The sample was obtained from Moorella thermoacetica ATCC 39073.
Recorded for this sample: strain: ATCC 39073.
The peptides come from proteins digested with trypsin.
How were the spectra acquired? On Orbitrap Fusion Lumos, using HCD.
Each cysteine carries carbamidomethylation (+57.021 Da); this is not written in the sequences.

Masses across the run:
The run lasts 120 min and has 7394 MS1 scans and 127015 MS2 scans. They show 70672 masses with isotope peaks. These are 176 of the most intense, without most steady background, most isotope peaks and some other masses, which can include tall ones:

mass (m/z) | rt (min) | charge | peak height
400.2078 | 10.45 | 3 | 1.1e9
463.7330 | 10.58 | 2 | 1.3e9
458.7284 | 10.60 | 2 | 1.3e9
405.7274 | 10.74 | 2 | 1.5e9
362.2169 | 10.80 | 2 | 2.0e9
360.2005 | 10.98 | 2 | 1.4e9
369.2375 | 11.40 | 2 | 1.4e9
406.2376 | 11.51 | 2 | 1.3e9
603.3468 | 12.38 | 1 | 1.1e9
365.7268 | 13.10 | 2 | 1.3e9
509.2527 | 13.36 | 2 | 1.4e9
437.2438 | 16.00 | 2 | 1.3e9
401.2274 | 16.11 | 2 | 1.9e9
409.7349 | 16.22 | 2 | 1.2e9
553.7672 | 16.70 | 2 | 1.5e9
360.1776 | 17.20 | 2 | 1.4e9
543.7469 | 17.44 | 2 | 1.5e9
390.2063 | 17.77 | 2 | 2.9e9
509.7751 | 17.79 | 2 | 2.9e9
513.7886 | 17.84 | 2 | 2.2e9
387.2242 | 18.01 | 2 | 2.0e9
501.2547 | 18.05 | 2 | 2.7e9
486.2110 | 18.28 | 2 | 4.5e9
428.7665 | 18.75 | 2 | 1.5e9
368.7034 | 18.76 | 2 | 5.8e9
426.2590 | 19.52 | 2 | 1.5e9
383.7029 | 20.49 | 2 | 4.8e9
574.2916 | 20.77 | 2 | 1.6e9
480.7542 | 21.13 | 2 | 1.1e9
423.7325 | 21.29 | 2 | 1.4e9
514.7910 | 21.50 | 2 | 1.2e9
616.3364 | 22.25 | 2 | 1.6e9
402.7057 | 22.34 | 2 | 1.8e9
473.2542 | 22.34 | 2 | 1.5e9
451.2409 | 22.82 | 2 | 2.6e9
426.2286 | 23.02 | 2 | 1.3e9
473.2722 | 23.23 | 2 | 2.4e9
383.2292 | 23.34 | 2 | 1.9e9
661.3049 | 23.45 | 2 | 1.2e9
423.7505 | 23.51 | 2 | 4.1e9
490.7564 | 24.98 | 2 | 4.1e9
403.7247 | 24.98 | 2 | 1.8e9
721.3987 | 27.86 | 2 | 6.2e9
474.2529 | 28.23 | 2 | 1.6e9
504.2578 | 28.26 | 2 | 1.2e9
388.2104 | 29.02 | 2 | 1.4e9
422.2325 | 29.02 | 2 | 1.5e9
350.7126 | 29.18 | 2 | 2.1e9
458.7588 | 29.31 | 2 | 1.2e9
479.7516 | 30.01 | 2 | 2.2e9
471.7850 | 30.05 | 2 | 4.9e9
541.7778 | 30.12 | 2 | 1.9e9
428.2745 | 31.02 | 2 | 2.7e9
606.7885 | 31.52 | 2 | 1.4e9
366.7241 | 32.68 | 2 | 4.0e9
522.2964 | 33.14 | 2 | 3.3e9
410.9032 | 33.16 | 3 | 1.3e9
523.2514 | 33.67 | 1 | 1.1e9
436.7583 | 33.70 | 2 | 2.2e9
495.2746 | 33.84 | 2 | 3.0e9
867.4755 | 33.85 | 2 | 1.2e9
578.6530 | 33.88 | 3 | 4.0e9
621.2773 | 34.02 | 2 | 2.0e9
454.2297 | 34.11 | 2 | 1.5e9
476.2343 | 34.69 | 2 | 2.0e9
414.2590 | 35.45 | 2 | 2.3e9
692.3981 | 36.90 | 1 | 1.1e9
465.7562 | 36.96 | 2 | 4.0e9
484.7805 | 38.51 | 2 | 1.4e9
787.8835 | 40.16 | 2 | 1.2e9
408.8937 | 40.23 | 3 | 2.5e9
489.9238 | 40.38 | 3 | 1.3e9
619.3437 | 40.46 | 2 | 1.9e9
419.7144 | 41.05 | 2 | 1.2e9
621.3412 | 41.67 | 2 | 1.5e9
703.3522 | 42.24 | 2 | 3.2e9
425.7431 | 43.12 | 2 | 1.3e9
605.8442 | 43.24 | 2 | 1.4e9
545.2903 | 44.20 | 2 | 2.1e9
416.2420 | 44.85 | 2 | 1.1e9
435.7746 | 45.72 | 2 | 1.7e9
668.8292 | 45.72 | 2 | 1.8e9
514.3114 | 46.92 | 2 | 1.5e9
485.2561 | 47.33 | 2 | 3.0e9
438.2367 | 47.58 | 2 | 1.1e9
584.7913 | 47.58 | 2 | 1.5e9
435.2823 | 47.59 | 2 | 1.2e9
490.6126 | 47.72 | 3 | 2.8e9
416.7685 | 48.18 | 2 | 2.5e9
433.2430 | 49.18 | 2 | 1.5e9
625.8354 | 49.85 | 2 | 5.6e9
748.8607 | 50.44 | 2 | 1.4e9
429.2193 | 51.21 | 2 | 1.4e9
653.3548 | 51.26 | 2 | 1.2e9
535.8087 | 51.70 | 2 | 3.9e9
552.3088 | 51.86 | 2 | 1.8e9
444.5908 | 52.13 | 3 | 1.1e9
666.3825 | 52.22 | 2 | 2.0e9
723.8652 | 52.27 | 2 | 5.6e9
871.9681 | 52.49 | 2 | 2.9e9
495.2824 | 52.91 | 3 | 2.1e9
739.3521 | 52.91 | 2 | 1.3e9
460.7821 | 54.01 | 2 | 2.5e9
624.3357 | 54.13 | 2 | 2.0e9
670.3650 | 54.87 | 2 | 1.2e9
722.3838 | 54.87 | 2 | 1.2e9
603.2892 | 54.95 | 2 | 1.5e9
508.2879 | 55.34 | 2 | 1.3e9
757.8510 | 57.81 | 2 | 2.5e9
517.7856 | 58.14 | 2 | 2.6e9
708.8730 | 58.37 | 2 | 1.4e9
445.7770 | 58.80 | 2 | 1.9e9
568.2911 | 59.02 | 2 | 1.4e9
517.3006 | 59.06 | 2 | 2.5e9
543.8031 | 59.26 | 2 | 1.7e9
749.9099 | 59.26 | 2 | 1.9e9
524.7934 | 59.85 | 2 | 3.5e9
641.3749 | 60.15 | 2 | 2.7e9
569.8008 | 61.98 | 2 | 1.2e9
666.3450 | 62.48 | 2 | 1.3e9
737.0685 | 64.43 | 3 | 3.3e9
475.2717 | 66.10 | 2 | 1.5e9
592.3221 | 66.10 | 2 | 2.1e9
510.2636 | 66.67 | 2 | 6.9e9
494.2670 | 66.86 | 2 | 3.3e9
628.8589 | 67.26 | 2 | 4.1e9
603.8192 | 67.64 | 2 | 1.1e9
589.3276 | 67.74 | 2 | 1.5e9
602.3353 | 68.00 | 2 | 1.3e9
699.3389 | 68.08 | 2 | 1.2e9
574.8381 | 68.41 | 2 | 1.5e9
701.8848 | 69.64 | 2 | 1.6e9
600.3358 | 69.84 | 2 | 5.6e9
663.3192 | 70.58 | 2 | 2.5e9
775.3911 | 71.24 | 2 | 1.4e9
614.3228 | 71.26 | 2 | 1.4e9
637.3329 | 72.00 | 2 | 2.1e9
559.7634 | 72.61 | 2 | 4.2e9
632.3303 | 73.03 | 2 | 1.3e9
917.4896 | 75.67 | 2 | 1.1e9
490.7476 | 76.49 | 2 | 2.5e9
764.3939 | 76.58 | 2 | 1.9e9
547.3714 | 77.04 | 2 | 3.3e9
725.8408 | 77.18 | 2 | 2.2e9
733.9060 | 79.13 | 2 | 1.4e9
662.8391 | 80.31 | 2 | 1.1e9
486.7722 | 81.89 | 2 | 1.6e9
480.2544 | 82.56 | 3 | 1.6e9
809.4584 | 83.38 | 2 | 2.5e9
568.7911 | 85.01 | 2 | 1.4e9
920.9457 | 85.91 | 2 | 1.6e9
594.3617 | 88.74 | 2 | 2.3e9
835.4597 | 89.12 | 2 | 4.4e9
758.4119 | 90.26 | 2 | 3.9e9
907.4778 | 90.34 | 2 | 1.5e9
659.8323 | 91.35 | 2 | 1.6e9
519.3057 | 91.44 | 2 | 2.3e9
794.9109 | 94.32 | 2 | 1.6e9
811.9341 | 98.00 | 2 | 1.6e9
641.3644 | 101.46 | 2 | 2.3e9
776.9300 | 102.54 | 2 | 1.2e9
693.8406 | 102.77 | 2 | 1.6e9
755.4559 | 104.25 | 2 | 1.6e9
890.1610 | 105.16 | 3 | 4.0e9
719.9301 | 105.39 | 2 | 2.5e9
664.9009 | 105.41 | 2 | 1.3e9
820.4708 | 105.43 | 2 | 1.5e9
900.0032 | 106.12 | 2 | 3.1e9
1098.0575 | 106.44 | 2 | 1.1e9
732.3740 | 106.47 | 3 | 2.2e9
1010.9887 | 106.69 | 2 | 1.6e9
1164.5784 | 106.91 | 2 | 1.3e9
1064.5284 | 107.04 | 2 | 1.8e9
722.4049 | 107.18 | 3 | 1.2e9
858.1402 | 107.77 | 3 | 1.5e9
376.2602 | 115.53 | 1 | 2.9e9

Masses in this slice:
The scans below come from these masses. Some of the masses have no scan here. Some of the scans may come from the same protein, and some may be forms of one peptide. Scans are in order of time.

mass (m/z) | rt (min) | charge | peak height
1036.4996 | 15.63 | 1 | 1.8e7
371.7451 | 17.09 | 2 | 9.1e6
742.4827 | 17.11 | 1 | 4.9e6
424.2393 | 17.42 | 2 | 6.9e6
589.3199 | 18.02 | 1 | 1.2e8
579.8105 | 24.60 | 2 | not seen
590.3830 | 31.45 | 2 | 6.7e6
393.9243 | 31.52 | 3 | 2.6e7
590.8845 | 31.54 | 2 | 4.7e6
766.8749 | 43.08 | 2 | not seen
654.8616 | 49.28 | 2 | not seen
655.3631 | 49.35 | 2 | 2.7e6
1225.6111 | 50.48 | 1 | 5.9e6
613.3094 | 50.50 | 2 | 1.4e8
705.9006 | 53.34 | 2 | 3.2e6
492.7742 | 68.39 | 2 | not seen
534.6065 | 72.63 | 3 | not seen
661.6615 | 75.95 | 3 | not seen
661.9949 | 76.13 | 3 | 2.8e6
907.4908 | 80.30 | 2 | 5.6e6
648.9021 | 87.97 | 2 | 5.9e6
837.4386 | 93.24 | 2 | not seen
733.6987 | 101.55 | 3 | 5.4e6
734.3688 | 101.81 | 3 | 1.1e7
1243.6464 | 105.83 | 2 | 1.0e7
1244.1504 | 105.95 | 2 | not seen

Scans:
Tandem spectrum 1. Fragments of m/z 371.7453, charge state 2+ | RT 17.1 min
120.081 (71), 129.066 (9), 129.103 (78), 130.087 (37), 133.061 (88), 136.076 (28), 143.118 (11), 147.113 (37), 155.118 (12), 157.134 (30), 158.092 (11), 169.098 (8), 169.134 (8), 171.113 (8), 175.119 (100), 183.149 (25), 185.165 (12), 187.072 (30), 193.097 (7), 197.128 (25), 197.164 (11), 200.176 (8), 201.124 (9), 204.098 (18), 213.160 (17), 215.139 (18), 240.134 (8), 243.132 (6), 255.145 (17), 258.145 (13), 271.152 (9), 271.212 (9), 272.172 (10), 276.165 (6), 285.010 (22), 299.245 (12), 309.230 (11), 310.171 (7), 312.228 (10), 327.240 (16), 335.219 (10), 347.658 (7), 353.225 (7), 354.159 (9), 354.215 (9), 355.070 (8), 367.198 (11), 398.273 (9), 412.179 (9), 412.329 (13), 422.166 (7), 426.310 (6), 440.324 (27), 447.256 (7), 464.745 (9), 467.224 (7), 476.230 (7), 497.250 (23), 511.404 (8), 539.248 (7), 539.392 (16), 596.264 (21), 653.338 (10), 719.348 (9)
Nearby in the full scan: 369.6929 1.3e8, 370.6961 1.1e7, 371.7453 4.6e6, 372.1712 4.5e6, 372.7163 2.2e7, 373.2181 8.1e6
Proposed peptide: KVVIVAN (prob. 90%)
From: Methionine--tRNA ligase (metG, Q2RMF2)
Fragment annotation: 133.061 = y1; 187.072 = y2-NH3; 440.324 = b4; 204.098 = y2; 327.240 = b3; 539.392 = b5; 412.329 = a4; 299.245 = a3; 309.230 = b3-H2O; 312.228 = internal-VVI; 200.176 = a2

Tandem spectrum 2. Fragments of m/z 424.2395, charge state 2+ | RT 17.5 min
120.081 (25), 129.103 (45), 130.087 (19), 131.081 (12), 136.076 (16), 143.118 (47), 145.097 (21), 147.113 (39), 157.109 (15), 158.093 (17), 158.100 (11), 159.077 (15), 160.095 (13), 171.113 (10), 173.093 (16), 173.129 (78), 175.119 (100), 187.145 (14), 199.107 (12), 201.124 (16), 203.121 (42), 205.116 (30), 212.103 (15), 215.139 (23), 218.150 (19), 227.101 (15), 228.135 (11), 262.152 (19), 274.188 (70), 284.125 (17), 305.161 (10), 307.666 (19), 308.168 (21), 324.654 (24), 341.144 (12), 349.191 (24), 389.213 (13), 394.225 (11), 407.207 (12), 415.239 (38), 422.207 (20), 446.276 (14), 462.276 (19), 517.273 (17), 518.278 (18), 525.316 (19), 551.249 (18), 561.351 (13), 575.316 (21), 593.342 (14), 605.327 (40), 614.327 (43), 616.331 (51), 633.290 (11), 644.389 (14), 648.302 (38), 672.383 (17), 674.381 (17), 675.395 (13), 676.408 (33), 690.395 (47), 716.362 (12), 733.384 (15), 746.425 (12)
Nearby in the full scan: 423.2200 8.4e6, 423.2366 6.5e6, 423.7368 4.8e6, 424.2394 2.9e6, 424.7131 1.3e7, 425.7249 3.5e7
Proposed peptide: TGQVLMAK (prob. 99%)
From: serine-type D-Ala-D-Ala carboxypeptidase (Moth_1357, Q2RIR9)
Fragment annotation: 129.103 = y1-H2O; 147.113 = y1; 415.239 = precursor-H2O²⁺; 349.191 = y3; 218.150 = y2; 130.087 = y1-NH3; 462.276 = y4; 672.383 = y6-NH3; 201.124 = y2-NH3; 159.077 = b2; 131.081 = a2; 746.425 = y7

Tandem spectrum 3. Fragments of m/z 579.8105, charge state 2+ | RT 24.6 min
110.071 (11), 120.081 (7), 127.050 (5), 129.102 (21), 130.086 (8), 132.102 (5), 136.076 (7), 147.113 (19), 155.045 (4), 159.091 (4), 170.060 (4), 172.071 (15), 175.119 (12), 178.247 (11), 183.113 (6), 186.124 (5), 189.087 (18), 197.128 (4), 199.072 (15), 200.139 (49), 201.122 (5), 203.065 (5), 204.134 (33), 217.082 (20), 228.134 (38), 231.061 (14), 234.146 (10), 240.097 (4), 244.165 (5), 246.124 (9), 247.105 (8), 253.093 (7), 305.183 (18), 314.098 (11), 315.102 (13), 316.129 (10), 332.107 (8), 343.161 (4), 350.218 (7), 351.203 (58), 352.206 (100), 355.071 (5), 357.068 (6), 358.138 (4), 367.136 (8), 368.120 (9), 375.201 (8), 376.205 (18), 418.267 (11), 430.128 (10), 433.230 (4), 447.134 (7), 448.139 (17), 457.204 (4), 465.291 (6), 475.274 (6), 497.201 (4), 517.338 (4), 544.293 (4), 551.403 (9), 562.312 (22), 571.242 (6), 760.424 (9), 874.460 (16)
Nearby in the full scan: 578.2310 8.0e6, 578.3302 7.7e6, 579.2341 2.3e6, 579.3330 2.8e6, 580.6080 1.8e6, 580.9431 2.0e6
Proposed peptide: GNLNDQVIASK (prob. 90%)
From: serine-type D-Ala-D-Ala carboxypeptidase (Moth_1357, Q2RIR9)
Fragment annotation: 129.102 = y1-H2O; 147.113 = y1; 305.183 = y3; 874.460 = y8; 172.071 = b2; 418.267 = y4; 234.146 = y2; 760.424 = y7; 130.086 = y1-NH3; 155.045 = b2-NH3; 497.201 = b5-NH3; 517.338 = y5

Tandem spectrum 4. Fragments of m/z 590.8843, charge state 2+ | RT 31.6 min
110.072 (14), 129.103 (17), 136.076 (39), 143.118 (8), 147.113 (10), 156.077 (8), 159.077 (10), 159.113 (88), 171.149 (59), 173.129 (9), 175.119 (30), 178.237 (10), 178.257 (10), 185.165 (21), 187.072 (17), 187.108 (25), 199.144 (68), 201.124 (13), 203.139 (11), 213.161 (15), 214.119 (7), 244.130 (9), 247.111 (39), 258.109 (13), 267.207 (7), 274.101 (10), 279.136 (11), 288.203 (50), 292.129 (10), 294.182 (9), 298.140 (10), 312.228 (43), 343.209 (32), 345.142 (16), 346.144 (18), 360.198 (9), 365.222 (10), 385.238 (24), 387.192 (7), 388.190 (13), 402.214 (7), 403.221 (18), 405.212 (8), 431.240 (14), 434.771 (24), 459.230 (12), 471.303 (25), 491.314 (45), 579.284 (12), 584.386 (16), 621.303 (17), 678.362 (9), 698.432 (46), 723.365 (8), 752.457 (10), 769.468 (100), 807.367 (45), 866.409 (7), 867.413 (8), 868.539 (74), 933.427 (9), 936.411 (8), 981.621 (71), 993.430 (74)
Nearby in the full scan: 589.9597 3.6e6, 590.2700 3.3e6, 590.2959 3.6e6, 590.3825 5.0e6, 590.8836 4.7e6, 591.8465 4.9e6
Proposed peptide: VVIVANLKPAR with an M+1 precursor (prob. 99%)
From: Methionine--tRNA ligase (metG, Q2RMF2)
Fragment annotation: 769.468 = y7; 868.539 = y8; 981.621 = y9; 199.144 = b2; 171.149 = a2; 698.432 = y6; 491.314 = y9²⁺; 312.228 = b3; 343.209 = y3; 175.119 = y1; 471.303 = y4; 434.771 = y8²⁺; 385.238 = y7²⁺; 185.165 = internal-VI-CO; 584.386 = y5; 213.161 = internal-VI

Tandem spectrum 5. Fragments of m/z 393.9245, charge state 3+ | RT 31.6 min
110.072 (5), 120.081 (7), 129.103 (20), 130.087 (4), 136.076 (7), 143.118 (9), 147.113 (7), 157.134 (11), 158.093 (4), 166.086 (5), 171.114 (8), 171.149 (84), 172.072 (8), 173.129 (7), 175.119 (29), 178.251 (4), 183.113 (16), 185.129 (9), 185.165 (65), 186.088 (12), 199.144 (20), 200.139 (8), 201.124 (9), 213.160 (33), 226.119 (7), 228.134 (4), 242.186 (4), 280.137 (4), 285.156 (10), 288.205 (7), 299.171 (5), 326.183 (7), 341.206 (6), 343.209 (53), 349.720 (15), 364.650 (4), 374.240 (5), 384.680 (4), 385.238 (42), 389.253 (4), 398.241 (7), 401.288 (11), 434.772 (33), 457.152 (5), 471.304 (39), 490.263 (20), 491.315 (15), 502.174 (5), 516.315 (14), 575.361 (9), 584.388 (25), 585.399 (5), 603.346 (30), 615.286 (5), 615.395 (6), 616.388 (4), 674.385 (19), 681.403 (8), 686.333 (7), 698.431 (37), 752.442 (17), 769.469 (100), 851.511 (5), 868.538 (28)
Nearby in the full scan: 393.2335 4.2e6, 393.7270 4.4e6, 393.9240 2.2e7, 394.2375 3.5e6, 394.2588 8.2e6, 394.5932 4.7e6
Proposed peptide: VVIVANLKPAR (prob. 99%)
From: Methionine--tRNA ligase (metG, Q2RMF2)
Fragment annotation: 769.469 = y7; 171.149 = a2; 185.165 = internal-VI-CO; 343.209 = y3; 385.238 = y7²⁺; 471.304 = y4; 698.431 = y6; 213.160 = internal-VI; 434.772 = y8²⁺; 175.119 = y1; 868.538 = y8; 584.388 = y5; 199.144 = b2; 752.442 = y7-NH3; 491.315 = y9²⁺; 349.720 = y6²⁺; 186.088 = internal-AN; 285.156 = internal-VAN; 143.118 = internal-VA-CO; 681.403 = y6-NH3; 171.114 = internal-VA; 200.139 = internal-NL-CO; 398.241 = internal-IVAN; 326.183 = y3-NH3; 341.206 = y6-NH3²⁺; 851.511 = y8-NH3; 299.171 = internal-ANL; 158.093 = y1-NH3; 242.186 = internal-LK; 228.134 = internal-NL

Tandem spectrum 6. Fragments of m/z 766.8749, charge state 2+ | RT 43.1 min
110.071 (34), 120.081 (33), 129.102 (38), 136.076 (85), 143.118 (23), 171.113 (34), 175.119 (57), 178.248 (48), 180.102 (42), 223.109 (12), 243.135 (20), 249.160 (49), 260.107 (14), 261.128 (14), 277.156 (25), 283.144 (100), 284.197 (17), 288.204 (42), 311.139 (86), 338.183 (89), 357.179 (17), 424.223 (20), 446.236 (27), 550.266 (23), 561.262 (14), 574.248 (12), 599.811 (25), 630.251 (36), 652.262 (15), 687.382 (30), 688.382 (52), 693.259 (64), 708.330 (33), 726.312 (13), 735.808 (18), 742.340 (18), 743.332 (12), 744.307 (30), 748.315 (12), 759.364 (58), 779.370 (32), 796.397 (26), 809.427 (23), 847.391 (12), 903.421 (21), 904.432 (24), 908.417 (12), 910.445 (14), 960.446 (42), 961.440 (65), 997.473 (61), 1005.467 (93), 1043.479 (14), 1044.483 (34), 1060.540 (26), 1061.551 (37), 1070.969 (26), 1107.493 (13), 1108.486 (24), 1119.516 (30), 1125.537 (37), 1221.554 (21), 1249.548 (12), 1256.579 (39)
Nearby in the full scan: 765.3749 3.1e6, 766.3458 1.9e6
Proposed peptide: AVLENPEAGTPDYR with an M+1 precursor (prob. 99%)
From: ABC transporter related protein (Moth_0098, Q2RMA2)
Fragment annotation: 1005.467 = y9; 338.183 = y2; 136.076 = imm. Y; 175.119 = y1; 171.113 = b2; 708.330 = y6; 779.370 = y7; 1119.516 = y10; 550.266 = y4; 143.118 = a2; 284.197 = b3; 357.179 = internal-LEN; 908.417 = y8

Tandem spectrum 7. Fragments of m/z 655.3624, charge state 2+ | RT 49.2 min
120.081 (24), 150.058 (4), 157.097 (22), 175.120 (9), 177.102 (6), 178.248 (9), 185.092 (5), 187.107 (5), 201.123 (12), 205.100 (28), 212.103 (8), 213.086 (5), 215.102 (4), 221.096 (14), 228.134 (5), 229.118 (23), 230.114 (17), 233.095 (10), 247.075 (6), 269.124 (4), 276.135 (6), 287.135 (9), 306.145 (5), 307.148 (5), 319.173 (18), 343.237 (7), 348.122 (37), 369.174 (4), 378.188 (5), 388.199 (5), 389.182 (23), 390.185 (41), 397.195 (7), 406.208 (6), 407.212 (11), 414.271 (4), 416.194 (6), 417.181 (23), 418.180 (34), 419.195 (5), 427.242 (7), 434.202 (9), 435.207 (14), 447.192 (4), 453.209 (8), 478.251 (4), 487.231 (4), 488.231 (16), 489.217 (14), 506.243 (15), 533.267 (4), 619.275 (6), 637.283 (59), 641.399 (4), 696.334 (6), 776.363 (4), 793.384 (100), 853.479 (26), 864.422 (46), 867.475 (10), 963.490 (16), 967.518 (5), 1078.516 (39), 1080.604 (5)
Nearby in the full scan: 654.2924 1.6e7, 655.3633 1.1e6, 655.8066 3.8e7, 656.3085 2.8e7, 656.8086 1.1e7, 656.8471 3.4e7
Proposed peptide: VELNPDLNAPVK with an M+1 precursor (prob. 80%); or something unlisted (prob. 20%)
From: serine-type D-Ala-D-Ala carboxypeptidase (Moth_1357, Q2RIR9), if the peptide is right
Fragment annotation: 853.479 = y8; 229.118 = b2; 201.123 = a2; 427.242 = y8²⁺; 343.237 = y3; 967.518 = y9; 1080.604 = y10; 414.271 = y4; 641.399 = y6

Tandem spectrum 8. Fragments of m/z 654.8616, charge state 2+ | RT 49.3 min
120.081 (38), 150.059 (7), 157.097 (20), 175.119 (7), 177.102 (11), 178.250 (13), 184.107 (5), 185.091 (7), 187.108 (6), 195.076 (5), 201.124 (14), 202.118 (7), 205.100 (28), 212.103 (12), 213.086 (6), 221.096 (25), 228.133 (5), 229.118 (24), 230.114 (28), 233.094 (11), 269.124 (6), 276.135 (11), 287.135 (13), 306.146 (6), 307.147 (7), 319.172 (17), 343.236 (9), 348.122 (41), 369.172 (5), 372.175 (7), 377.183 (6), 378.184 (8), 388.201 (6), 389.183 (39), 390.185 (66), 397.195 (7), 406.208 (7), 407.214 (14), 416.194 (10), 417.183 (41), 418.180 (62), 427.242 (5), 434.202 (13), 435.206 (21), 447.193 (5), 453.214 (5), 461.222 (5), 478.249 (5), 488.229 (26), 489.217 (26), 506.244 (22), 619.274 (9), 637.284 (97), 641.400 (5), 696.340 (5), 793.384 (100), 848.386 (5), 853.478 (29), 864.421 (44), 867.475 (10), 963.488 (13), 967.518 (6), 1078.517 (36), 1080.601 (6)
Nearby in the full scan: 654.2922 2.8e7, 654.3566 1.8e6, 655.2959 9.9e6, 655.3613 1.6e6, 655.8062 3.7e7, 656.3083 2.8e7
Proposed peptide: VELNPDLNAPVK (prob. 90%)
From: serine-type D-Ala-D-Ala carboxypeptidase (Moth_1357, Q2RIR9)
Fragment annotation: 853.478 = y8; 229.118 = b2; 201.124 = a2; 343.236 = y3; 1080.601 = y10; 967.518 = y9; 641.400 = y6; 427.242 = y8²⁺

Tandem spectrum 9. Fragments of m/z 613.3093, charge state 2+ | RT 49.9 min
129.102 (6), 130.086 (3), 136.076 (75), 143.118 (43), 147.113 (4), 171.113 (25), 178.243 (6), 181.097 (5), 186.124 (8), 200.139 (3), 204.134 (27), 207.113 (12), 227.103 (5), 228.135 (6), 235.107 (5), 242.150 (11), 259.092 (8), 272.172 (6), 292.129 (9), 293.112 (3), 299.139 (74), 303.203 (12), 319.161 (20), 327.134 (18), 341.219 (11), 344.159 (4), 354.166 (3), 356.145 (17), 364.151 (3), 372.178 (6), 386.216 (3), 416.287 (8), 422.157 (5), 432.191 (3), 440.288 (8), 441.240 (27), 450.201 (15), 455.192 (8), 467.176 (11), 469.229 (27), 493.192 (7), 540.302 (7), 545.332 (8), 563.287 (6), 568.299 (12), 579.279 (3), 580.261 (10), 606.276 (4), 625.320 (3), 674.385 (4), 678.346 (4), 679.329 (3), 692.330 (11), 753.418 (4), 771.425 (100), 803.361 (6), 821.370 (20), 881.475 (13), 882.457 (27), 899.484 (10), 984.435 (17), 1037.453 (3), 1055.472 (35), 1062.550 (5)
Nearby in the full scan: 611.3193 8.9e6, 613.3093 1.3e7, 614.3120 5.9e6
Proposed peptide: YYQPEELVGK (prob. 99%)
From: Methionine--tRNA ligase (metG, Q2RMF2)
Fragment annotation: 771.425 = y7; 136.076 = imm. Y; 299.139 = a2; 441.240 = y8-H2O²⁺; 882.457 = y8-NH3; 204.134 = y2; 469.229 = internal-PEEL; 327.134 = b2; 356.145 = internal-PEE; 881.475 = y8-H2O; 568.299 = internal-PEELV; 303.203 = y3; 899.484 = y8; 292.129 = internal-YQ; 259.092 = internal-EE; 416.287 = y4; 186.124 = y2-H2O; 545.332 = y5; 455.192 = b3; 129.102 = y1-H2O; 372.178 = internal-EEL; 227.103 = internal-PE; 1062.550 = y9; 147.113 = y1; 753.418 = y7-H2O; 386.216 = y7²⁺; 354.166 = internal-EEL-H2O; 625.320 = internal-PEELVG; 130.086 = y1-NH3

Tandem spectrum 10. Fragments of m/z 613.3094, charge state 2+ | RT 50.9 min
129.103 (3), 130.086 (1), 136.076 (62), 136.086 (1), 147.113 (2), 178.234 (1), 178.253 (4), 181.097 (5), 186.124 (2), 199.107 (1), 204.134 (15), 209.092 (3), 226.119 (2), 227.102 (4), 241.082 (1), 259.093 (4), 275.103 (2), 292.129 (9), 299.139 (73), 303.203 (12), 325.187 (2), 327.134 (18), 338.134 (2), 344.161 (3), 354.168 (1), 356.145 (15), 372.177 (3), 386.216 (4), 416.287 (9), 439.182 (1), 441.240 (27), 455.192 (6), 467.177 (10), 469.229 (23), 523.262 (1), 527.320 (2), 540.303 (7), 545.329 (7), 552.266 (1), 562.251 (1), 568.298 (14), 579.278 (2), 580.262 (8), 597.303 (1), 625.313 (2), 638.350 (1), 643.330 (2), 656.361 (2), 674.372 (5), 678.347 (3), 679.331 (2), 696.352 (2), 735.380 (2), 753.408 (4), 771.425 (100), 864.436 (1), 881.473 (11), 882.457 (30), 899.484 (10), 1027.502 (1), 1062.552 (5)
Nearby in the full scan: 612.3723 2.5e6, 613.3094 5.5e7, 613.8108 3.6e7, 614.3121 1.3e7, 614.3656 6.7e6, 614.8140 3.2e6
Same precursor as scan 9. The peaks in common include that scan's y2, y3, y4, y5, y7, y7²⁺, y8 and y9.
Proposed peptide: YYQPEELVGK (prob. 99%)
From: Methionine--tRNA ligase (metG, Q2RMF2)
Fragment annotation: 771.425 = y7; 299.139 = a2; 136.076 = imm. Y; 882.457 = y8-NH3; 441.240 = y8-H2O²⁺; 469.229 = internal-PEEL; 327.134 = b2; 204.134 = y2; 356.145 = internal-PEE; 568.298 = internal-PEELV; 303.203 = y3; 881.473 = y8-H2O; 899.484 = y8; 292.129 = internal-YQ; 416.287 = y4; 545.329 = y5; 455.192 = b3; 1062.552 = y9; 674.372 = y6; 386.216 = y7²⁺; 753.408 = y7-H2O; 227.102 = internal-PE; 259.093 = internal-EE; 129.103 = y1-H2O; 209.092 = internal-PE-H2O; 372.177 = internal-EEL; 147.113 = y1; 226.119 = internal-QP; 186.124 = y2-H2O; 656.361 = y6-H2O; 338.134 = internal-PEE-H2O; 527.320 = y5-H2O; 241.082 = internal-EE-H2O; 130.086 = y1-NH3; 354.168 = internal-EEL-H2O; 199.107 = internal-PE-CO; 523.262 = y9-NH3²⁺

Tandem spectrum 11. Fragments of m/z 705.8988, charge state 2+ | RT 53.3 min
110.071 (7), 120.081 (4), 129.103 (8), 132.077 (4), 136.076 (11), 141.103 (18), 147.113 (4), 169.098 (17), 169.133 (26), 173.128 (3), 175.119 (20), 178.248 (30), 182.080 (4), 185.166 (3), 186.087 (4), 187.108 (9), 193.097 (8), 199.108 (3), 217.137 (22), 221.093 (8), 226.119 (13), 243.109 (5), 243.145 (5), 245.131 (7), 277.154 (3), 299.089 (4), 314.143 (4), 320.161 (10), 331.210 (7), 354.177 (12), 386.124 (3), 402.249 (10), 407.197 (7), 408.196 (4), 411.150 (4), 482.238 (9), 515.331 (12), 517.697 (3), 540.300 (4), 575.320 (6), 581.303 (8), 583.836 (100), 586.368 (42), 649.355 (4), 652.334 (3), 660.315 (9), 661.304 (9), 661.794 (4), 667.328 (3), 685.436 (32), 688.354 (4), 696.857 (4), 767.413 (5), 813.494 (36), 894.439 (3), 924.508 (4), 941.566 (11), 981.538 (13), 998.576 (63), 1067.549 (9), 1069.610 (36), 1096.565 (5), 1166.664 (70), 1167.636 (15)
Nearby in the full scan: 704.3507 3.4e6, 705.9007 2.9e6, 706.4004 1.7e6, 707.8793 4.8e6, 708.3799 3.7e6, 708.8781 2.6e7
Proposed peptide: LMPAGQQVALAGVR (prob. 99%)
From: serine-type D-Ala-D-Ala carboxypeptidase (Moth_1357, Q2RIR9)
Fragment annotation: 583.836 = y12²⁺; 1166.664 = y12; 998.576 = y10; 586.368 = y6; 813.494 = y8; 1069.610 = y11; 685.436 = y7; 217.137 = a2; 175.119 = y1; 141.103 = internal-PA-CO; 169.098 = internal-PA; 226.119 = internal-PAG; 515.331 = y5; 354.177 = internal-PAGQ; 402.249 = y4; 482.238 = internal-PAGQQ; 581.303 = internal-PAGQQV; 331.210 = y3; 245.131 = b2; 575.320 = y12-NH3²⁺; 649.355 = y13²⁺; 186.087 = internal-GQ

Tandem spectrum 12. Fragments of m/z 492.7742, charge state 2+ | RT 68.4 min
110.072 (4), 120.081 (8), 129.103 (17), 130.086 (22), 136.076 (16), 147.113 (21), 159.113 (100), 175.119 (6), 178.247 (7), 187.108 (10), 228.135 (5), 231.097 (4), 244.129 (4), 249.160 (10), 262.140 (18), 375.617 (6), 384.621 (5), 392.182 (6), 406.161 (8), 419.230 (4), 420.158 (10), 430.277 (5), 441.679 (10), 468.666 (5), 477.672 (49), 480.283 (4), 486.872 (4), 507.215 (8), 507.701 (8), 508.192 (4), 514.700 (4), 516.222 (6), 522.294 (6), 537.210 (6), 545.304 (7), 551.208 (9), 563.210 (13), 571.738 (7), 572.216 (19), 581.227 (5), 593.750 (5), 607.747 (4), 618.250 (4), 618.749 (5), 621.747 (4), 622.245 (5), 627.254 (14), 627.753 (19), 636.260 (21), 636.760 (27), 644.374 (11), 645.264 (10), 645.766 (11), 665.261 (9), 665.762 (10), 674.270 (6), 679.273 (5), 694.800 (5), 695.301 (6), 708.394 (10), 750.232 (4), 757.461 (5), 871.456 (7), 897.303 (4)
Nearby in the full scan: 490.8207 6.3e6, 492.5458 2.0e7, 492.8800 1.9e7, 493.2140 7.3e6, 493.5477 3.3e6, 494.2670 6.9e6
Proposed peptide: IYLDYLGK (prob. 90%)
From: NADH ubiquinone oxidoreductase, 20 kDa subunit (Moth_2184, Q2RGG6)
Fragment annotation: 130.086 = y1-NH3; 147.113 = y1; 129.103 = y1-H2O; 136.076 = imm. Y; 187.108 = y2-NH3; 249.160 = a2; 708.394 = y6; 871.456 = y7; 480.283 = y4

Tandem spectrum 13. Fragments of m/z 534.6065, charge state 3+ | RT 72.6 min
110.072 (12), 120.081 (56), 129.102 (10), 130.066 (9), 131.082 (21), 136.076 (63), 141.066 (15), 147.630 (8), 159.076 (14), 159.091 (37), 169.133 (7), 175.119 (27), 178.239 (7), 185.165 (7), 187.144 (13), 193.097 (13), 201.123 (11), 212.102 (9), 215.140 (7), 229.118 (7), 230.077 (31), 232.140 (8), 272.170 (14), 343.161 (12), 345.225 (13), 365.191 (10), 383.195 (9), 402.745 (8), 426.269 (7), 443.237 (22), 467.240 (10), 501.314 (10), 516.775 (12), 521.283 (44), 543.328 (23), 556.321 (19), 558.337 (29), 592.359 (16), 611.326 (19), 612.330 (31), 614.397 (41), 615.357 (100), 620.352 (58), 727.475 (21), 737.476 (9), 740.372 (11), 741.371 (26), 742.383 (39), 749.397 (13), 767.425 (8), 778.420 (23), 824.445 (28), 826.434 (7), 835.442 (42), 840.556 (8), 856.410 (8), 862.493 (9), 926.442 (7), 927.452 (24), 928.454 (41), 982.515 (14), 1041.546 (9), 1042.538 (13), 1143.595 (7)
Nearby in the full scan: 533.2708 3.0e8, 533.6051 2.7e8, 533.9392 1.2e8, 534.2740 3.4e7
Proposed peptide: no confident match
Several fragments fit a peptide of similar m/z: HGGIVGVFGYGGGVIGR [z=3] - 175.119 = y1; 232.140 = y2; 345.225 = y3; 365.191 = b4; 501.314 = y5; 521.283 = b6; 558.337 = y6; 615.357 = y7; 620.352 = b7; 767.425 = b8; 778.420 = y8; 824.445 = b9; 835.442 = y9; 982.515 = y10

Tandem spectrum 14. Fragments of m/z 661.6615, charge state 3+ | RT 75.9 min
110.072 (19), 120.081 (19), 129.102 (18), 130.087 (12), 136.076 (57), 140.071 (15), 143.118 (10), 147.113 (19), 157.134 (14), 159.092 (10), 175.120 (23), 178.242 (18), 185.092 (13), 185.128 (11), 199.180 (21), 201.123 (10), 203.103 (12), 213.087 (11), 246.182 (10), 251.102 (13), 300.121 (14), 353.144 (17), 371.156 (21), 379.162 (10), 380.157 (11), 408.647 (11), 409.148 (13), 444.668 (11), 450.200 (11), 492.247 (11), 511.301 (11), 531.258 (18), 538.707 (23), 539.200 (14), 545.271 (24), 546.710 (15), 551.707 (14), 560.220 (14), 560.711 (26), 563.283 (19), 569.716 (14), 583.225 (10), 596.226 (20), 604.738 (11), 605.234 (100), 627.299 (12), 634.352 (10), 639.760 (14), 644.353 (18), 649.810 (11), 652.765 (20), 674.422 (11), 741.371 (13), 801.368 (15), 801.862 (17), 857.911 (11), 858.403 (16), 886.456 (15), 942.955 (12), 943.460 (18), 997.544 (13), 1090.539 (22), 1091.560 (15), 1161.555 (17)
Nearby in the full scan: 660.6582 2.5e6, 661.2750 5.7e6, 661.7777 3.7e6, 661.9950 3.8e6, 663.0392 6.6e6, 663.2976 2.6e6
Proposed peptide: ETSAILDYGFNNFHQVK (prob. 70%); or ETSALLDYGFNNFHQVK (prob. 20%)
The I/L forms fit the peaks equally well.
From: serine-type D-Ala-D-Ala carboxypeptidase (Moth_1357, Q2RIR9)
Fragment annotation (best match): 136.076 = imm. Y; 1090.539 = y9; 371.156 = b4-H2O; 147.113 = y1; 120.081 = imm. F; 110.072 = imm. H; 129.102 = y1-H2O; 886.456 = y7; 300.121 = b3-H2O; 741.371 = y12²⁺; 130.087 = y1-NH3; 203.103 = a2; 213.087 = b2-H2O; 511.301 = y4; 246.182 = y2

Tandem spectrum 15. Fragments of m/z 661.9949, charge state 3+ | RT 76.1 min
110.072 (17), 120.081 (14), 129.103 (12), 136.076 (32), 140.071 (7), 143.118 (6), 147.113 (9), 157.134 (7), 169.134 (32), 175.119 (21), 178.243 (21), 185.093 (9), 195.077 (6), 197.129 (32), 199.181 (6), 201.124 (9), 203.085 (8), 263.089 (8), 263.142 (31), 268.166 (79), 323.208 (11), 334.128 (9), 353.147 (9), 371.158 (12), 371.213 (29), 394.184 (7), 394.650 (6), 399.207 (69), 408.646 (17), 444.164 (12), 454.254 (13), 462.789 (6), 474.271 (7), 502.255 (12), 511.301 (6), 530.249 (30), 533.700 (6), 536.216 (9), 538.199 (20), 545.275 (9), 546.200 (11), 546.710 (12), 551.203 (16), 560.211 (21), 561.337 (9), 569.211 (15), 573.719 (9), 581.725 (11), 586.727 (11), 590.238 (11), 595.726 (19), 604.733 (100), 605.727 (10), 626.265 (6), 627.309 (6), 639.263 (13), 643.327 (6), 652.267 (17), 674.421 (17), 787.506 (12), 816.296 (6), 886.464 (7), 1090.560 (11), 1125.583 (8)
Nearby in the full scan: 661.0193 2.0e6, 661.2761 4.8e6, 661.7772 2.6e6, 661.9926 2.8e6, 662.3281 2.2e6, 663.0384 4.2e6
Proposed peptide: ETSAILDYGFNNFHQVK with an M+1 precursor (prob. 40%); or ETSALLDYGFNNFHQVK with an M+1 precursor (prob. 40%); or something unlisted (prob. 20%)
The I/L forms fit the peaks equally well.
From: serine-type D-Ala-D-Ala carboxypeptidase (Moth_1357, Q2RIR9)
Fragment annotation (best match): 136.076 = imm. Y; 110.072 = imm. H; 120.081 = imm. F; 129.103 = y1-H2O; 502.255 = b5; 371.158 = b4-H2O; 1090.560 = y9; 147.113 = y1; 886.464 = y7; 627.309 = y10²⁺; 511.301 = y4

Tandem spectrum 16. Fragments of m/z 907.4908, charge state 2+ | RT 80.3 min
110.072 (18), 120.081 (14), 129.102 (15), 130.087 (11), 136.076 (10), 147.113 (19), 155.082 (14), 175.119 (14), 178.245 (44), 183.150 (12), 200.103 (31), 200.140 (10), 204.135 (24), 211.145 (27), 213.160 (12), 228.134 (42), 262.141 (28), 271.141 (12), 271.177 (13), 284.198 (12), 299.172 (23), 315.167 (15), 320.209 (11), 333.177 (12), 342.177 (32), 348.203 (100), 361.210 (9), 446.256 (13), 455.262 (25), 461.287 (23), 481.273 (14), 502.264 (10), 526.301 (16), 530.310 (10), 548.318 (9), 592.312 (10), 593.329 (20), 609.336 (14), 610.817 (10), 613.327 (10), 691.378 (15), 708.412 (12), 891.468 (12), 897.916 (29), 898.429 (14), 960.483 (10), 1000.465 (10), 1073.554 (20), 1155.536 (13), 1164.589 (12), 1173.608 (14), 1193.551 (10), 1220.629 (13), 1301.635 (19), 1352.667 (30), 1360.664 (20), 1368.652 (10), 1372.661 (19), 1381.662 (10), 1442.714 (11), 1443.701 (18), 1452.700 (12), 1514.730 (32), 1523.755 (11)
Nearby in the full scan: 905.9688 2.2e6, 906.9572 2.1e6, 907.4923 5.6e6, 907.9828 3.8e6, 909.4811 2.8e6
Proposed peptide: VLAAVDDESLSLVTPER (prob. 55%); or something unlisted (prob. 45%)
From: Methionine--tRNA ligase (metG, Q2RMF2), if the peptide is right
Fragment annotation: 1360.664 = y12; 175.119 = y1; 284.198 = b3; 213.160 = b2; 1442.714 = y13-NH3; 502.264 = y4

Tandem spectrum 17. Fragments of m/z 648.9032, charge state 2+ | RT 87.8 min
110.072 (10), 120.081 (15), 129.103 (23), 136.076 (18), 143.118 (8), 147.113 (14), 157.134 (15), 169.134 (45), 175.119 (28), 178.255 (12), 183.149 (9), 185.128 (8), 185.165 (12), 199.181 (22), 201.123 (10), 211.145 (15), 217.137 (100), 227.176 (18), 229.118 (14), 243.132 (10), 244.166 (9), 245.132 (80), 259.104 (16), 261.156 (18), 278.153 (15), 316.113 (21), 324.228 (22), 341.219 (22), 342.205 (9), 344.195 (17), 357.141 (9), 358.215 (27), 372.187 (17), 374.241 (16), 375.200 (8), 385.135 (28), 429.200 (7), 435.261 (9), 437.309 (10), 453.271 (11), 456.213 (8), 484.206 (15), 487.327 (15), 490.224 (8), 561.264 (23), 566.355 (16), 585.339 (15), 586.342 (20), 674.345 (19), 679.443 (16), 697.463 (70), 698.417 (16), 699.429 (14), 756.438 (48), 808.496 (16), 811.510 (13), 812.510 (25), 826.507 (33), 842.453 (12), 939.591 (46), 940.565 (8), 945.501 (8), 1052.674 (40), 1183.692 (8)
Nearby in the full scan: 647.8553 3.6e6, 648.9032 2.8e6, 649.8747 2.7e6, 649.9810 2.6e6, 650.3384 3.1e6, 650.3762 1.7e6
Proposed peptide: IMIIEPIIINK (prob. 99%)
From: Uncharacterized protein (Moth_0351, Q2RLK4)
Fragment annotation: 217.137 = a2; 245.132 = b2; 697.463 = y6; 939.591 = y8; 1052.674 = y9; 826.507 = y7; 358.215 = b3; 129.103 = y1-H2O; 341.219 = internal-IIN; 324.228 = internal-PII; 261.156 = y2; 374.241 = y3; 808.496 = y7-H2O; 487.327 = y4; 147.113 = y1; 453.271 = internal-IIEP

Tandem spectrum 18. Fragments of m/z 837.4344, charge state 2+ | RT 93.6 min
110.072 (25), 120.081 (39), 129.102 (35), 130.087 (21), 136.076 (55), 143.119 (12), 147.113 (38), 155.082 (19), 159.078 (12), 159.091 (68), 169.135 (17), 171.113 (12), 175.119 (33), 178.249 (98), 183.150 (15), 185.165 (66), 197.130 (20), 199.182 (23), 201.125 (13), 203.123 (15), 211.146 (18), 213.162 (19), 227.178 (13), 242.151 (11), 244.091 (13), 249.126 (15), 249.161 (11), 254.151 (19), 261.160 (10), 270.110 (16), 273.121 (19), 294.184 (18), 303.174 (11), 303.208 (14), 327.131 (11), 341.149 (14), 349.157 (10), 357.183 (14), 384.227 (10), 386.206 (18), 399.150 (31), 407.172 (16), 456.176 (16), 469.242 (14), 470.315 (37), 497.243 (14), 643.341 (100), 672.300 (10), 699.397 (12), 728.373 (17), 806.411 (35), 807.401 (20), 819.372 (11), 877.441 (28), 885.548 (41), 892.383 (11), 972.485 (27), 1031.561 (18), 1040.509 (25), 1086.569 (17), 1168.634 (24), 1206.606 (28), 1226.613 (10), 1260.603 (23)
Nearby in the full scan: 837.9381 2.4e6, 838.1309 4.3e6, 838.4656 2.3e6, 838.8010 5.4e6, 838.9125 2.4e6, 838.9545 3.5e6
Proposed peptide: LLWGYYAYPGADGVK with an M+1 precursor (prob. 90%)
From: serine-type D-Ala-D-Ala carboxypeptidase (Moth_1357, Q2RIR9)
Fragment annotation: 643.341 = y7; 159.091 = imm. W; 136.076 = imm. Y; 147.113 = y1; 806.411 = y8; 129.102 = y1-H2O; 877.441 = y9; 1040.509 = y10; 1260.603 = y12; 199.182 = a2; 130.087 = y1-NH3; 407.172 = internal-WGY; 303.208 = y3; 341.149 = internal-PGAD; 227.178 = b2

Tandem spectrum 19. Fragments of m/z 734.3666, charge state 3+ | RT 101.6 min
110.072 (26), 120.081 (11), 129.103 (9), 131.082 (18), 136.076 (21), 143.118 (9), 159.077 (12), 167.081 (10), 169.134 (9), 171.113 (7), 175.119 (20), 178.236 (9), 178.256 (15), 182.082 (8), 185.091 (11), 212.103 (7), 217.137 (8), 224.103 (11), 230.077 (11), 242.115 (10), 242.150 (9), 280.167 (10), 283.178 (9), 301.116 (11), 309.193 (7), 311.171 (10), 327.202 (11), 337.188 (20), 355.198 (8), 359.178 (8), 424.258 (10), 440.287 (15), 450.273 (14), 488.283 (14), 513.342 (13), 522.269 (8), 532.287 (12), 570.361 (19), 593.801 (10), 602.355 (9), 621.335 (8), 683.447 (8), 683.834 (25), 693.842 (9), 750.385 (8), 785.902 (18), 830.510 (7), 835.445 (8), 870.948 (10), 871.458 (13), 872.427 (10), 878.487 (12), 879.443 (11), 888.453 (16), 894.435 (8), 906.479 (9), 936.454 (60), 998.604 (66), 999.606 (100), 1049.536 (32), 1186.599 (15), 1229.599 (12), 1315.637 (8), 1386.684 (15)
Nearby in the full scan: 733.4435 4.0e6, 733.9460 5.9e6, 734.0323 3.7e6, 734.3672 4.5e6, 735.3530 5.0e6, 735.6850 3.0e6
Proposed peptide: SANDAAVAIAEHIGGSVENFAR with an M+2 precursor (prob. 95%)
From: serine-type D-Ala-D-Ala carboxypeptidase (Moth_1357, Q2RIR9)
Fragment annotation: 936.454 = y9; 1049.536 = y10; 110.072 = imm. H; 175.119 = y1; 131.082 = a2; 785.902 = y15²⁺; 1386.684 = y13; 1186.599 = y11; 159.077 = b2; 120.081 = imm. F; 301.116 = internal-AND; 879.443 = y8; 870.948 = y17²⁺; 593.801 = y11²⁺; 242.150 = internal-AAV; 693.842 = y13²⁺; 906.479 = y18²⁺; 835.445 = y16²⁺; 750.385 = y14²⁺; 1315.637 = y12

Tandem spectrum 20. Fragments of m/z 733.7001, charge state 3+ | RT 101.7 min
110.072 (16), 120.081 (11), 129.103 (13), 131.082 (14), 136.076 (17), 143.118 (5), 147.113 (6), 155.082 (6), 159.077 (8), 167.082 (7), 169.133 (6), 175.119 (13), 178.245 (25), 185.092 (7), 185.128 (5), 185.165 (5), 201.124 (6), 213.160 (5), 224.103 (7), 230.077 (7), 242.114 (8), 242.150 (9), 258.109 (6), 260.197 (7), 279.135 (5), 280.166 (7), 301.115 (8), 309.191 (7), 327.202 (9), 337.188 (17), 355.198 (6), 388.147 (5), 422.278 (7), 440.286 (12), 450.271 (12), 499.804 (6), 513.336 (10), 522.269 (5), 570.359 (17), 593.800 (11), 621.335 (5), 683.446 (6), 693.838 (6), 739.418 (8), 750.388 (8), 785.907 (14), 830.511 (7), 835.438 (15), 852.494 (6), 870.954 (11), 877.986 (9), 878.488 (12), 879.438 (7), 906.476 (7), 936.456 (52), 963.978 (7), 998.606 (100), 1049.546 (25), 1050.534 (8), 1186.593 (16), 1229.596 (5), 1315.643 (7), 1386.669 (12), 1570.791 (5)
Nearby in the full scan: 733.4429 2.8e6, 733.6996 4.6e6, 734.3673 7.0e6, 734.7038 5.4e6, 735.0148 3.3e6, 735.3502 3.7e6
Proposed peptide: SANDAAVAIAEHIGGSVENFAR (prob. 99%)
From: serine-type D-Ala-D-Ala carboxypeptidase (Moth_1357, Q2RIR9)
Fragment annotation: 936.456 = y9; 1049.546 = y10; 1186.593 = y11; 110.072 = imm. H; 835.438 = y16²⁺; 785.907 = y15²⁺; 131.082 = a2; 175.119 = y1; 1386.669 = y13; 870.954 = y17²⁺; 593.800 = y11²⁺; 120.081 = imm. F; 242.150 = internal-AAV; 301.115 = internal-AND; 159.077 = b2; 750.388 = y14²⁺; 879.438 = y8; 963.978 = y19²⁺; 906.476 = y18²⁺; 1315.643 = y12; 693.838 = y13²⁺; 258.109 = internal-DAA; 388.147 = b4; 1570.791 = y15

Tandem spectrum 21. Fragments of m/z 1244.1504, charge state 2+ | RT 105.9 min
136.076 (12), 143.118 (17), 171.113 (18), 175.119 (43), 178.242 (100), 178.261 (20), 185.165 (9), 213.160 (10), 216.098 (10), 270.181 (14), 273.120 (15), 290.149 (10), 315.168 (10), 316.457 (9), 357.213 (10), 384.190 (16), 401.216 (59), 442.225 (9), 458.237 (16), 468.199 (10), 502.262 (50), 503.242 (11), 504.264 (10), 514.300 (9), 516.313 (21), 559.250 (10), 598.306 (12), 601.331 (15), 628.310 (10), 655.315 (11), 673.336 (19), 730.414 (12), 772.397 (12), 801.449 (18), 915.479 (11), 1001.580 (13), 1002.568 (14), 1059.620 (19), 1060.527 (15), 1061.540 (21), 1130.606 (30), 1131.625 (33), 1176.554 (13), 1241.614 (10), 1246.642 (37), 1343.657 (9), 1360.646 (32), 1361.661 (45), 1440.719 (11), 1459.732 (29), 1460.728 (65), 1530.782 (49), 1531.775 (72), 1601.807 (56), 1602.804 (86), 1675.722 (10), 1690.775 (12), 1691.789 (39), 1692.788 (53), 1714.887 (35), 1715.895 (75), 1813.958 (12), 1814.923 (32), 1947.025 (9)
Proposed peptide: GIVSQGMVLAAVDDESLSLVTPER with an M+1 precursor (prob. 99%)
From: Methionine--tRNA ligase (metG, Q2RMF2)
Fragment annotation: 1602.804 = y15 M+1; 1715.895 = y16 M+1; 1460.728 = y13 M+1; 401.216 = y3; 1601.807 = y15; 502.262 = y4; 175.119 = y1; 1714.887 = y16; 1130.606 = y10; 1459.732 = y13; 673.336 = b7; 801.449 = y7; 171.113 = b2; 143.118 = a2; 384.190 = y3-NH3; 273.120 = internal-SQG; 601.331 = y5; 270.181 = b3; 772.397 = b8; 1813.958 = y17; 315.168 = internal-VSQ; 357.213 = b4

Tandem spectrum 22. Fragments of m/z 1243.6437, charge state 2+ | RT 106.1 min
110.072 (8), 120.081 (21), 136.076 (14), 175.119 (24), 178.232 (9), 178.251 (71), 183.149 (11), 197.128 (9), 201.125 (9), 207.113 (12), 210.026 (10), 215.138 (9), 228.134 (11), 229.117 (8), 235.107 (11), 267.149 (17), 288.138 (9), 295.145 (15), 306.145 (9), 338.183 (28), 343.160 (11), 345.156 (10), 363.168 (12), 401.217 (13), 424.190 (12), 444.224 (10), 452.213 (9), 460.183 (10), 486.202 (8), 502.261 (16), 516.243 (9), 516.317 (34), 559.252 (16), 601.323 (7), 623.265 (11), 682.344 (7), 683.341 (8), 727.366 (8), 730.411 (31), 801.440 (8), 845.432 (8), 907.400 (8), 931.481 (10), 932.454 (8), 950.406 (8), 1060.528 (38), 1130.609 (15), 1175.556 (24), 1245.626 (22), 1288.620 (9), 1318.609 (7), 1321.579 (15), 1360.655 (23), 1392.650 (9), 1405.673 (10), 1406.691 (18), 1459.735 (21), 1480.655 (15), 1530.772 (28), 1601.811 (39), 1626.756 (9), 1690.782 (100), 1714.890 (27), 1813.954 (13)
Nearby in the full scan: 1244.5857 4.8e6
Proposed peptide: GIVSQGMVLAAVDDESLSLVTPER (prob. 99%)
From: Methionine--tRNA ligase (metG, Q2RMF2)
Fragment annotation: 1601.811 = y15; 1530.772 = y14; 1714.890 = y16; 175.119 = y1; 1360.655 = y12; 1245.626 = y11; 1459.735 = y13; 502.261 = y4; 1130.609 = y10; 1813.954 = y17; 401.217 = y3; 288.138 = internal-GMV; 801.440 = y7; 601.323 = y5

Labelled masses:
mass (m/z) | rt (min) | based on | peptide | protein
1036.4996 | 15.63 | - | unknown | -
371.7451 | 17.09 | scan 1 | KVVIVAN | metG
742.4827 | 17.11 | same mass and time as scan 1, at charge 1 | KVVIVAN | metG
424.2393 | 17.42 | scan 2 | TGQVLMAK | serine-type D-Ala-D-Ala carboxypeptidase (Q2RIR9)
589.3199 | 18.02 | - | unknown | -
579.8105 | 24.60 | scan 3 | GNLNDQVIASK | serine-type D-Ala-D-Ala carboxypeptidase (Q2RIR9)
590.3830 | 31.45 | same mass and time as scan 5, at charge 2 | VVIVANLKPAR | metG
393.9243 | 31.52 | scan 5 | VVIVANLKPAR | metG
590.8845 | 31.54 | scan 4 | VVIVANLKPAR with an M+1 precursor | metG
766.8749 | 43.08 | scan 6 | AVLENPEAGTPDYR with an M+1 precursor | ABC transporter related protein (Q2RMA2)
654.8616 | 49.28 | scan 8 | VELNPDLNAPVK | serine-type D-Ala-D-Ala carboxypeptidase (Q2RIR9)
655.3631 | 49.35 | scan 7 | VELNPDLNAPVK with an M+1 precursor (uncertain) | serine-type D-Ala-D-Ala carboxypeptidase (Q2RIR9), if the peptide is right
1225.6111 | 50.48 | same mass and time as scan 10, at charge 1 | YYQPEELVGK | metG
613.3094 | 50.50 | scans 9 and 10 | YYQPEELVGK | metG
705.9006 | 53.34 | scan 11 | LMPAGQQVALAGVR | serine-type D-Ala-D-Ala carboxypeptidase (Q2RIR9)
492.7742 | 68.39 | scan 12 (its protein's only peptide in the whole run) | IYLDYLGK | NADH ubiquinone oxidoreductase, 20 kDa subunit (Q2RGG6) (rests on one peptide)
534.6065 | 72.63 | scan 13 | unknown | -
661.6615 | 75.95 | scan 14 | ETSAILDYGFNNFHQVK (I or L uncertain) | serine-type D-Ala-D-Ala carboxypeptidase (Q2RIR9)
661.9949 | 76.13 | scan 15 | ETSAILDYGFNNFHQVK with an M+1 precursor (I or L uncertain) | serine-type D-Ala-D-Ala carboxypeptidase (Q2RIR9)
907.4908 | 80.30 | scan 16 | VLAAVDDESLSLVTPER (uncertain) | metG, if the peptide is right
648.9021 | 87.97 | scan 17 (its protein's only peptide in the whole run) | IMIIEPIIINK | Uncharacterized protein (Q2RLK4) (rests on one peptide)
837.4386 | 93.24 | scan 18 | LLWGYYAYPGADGVK with an M+1 precursor | serine-type D-Ala-D-Ala carboxypeptidase (Q2RIR9)
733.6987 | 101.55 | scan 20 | SANDAAVAIAEHIGGSVENFAR | serine-type D-Ala-D-Ala carboxypeptidase (Q2RIR9)
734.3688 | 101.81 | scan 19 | SANDAAVAIAEHIGGSVENFAR with an M+2 precursor | serine-type D-Ala-D-Ala carboxypeptidase (Q2RIR9)
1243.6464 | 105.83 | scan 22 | GIVSQGMVLAAVDDESLSLVTPER | metG
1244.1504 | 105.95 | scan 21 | GIVSQGMVLAAVDDESLSLVTPER with an M+1 precursor | metG

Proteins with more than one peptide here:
- Scans 1, 4, 5, 9, 10, 21 and 22: 4 peptides of Methionine--tRNA ligase (metG, Q2RMF2). These scans cover residues 595-616 and 619-642 of its 651 residues. Scan 16 may belong here too.
- Scans 2, 3, 8, 11, 14, 15, 18, 19 and 20: 7 peptides of serine-type D-Ala-D-Ala carboxypeptidase (Moth_1357, Q2RIR9). These scans cover residues 45-52, 76-86, 117-138, 213-227, 262-292 and 323-334 of its 385 residues. Scan 7 may belong here too.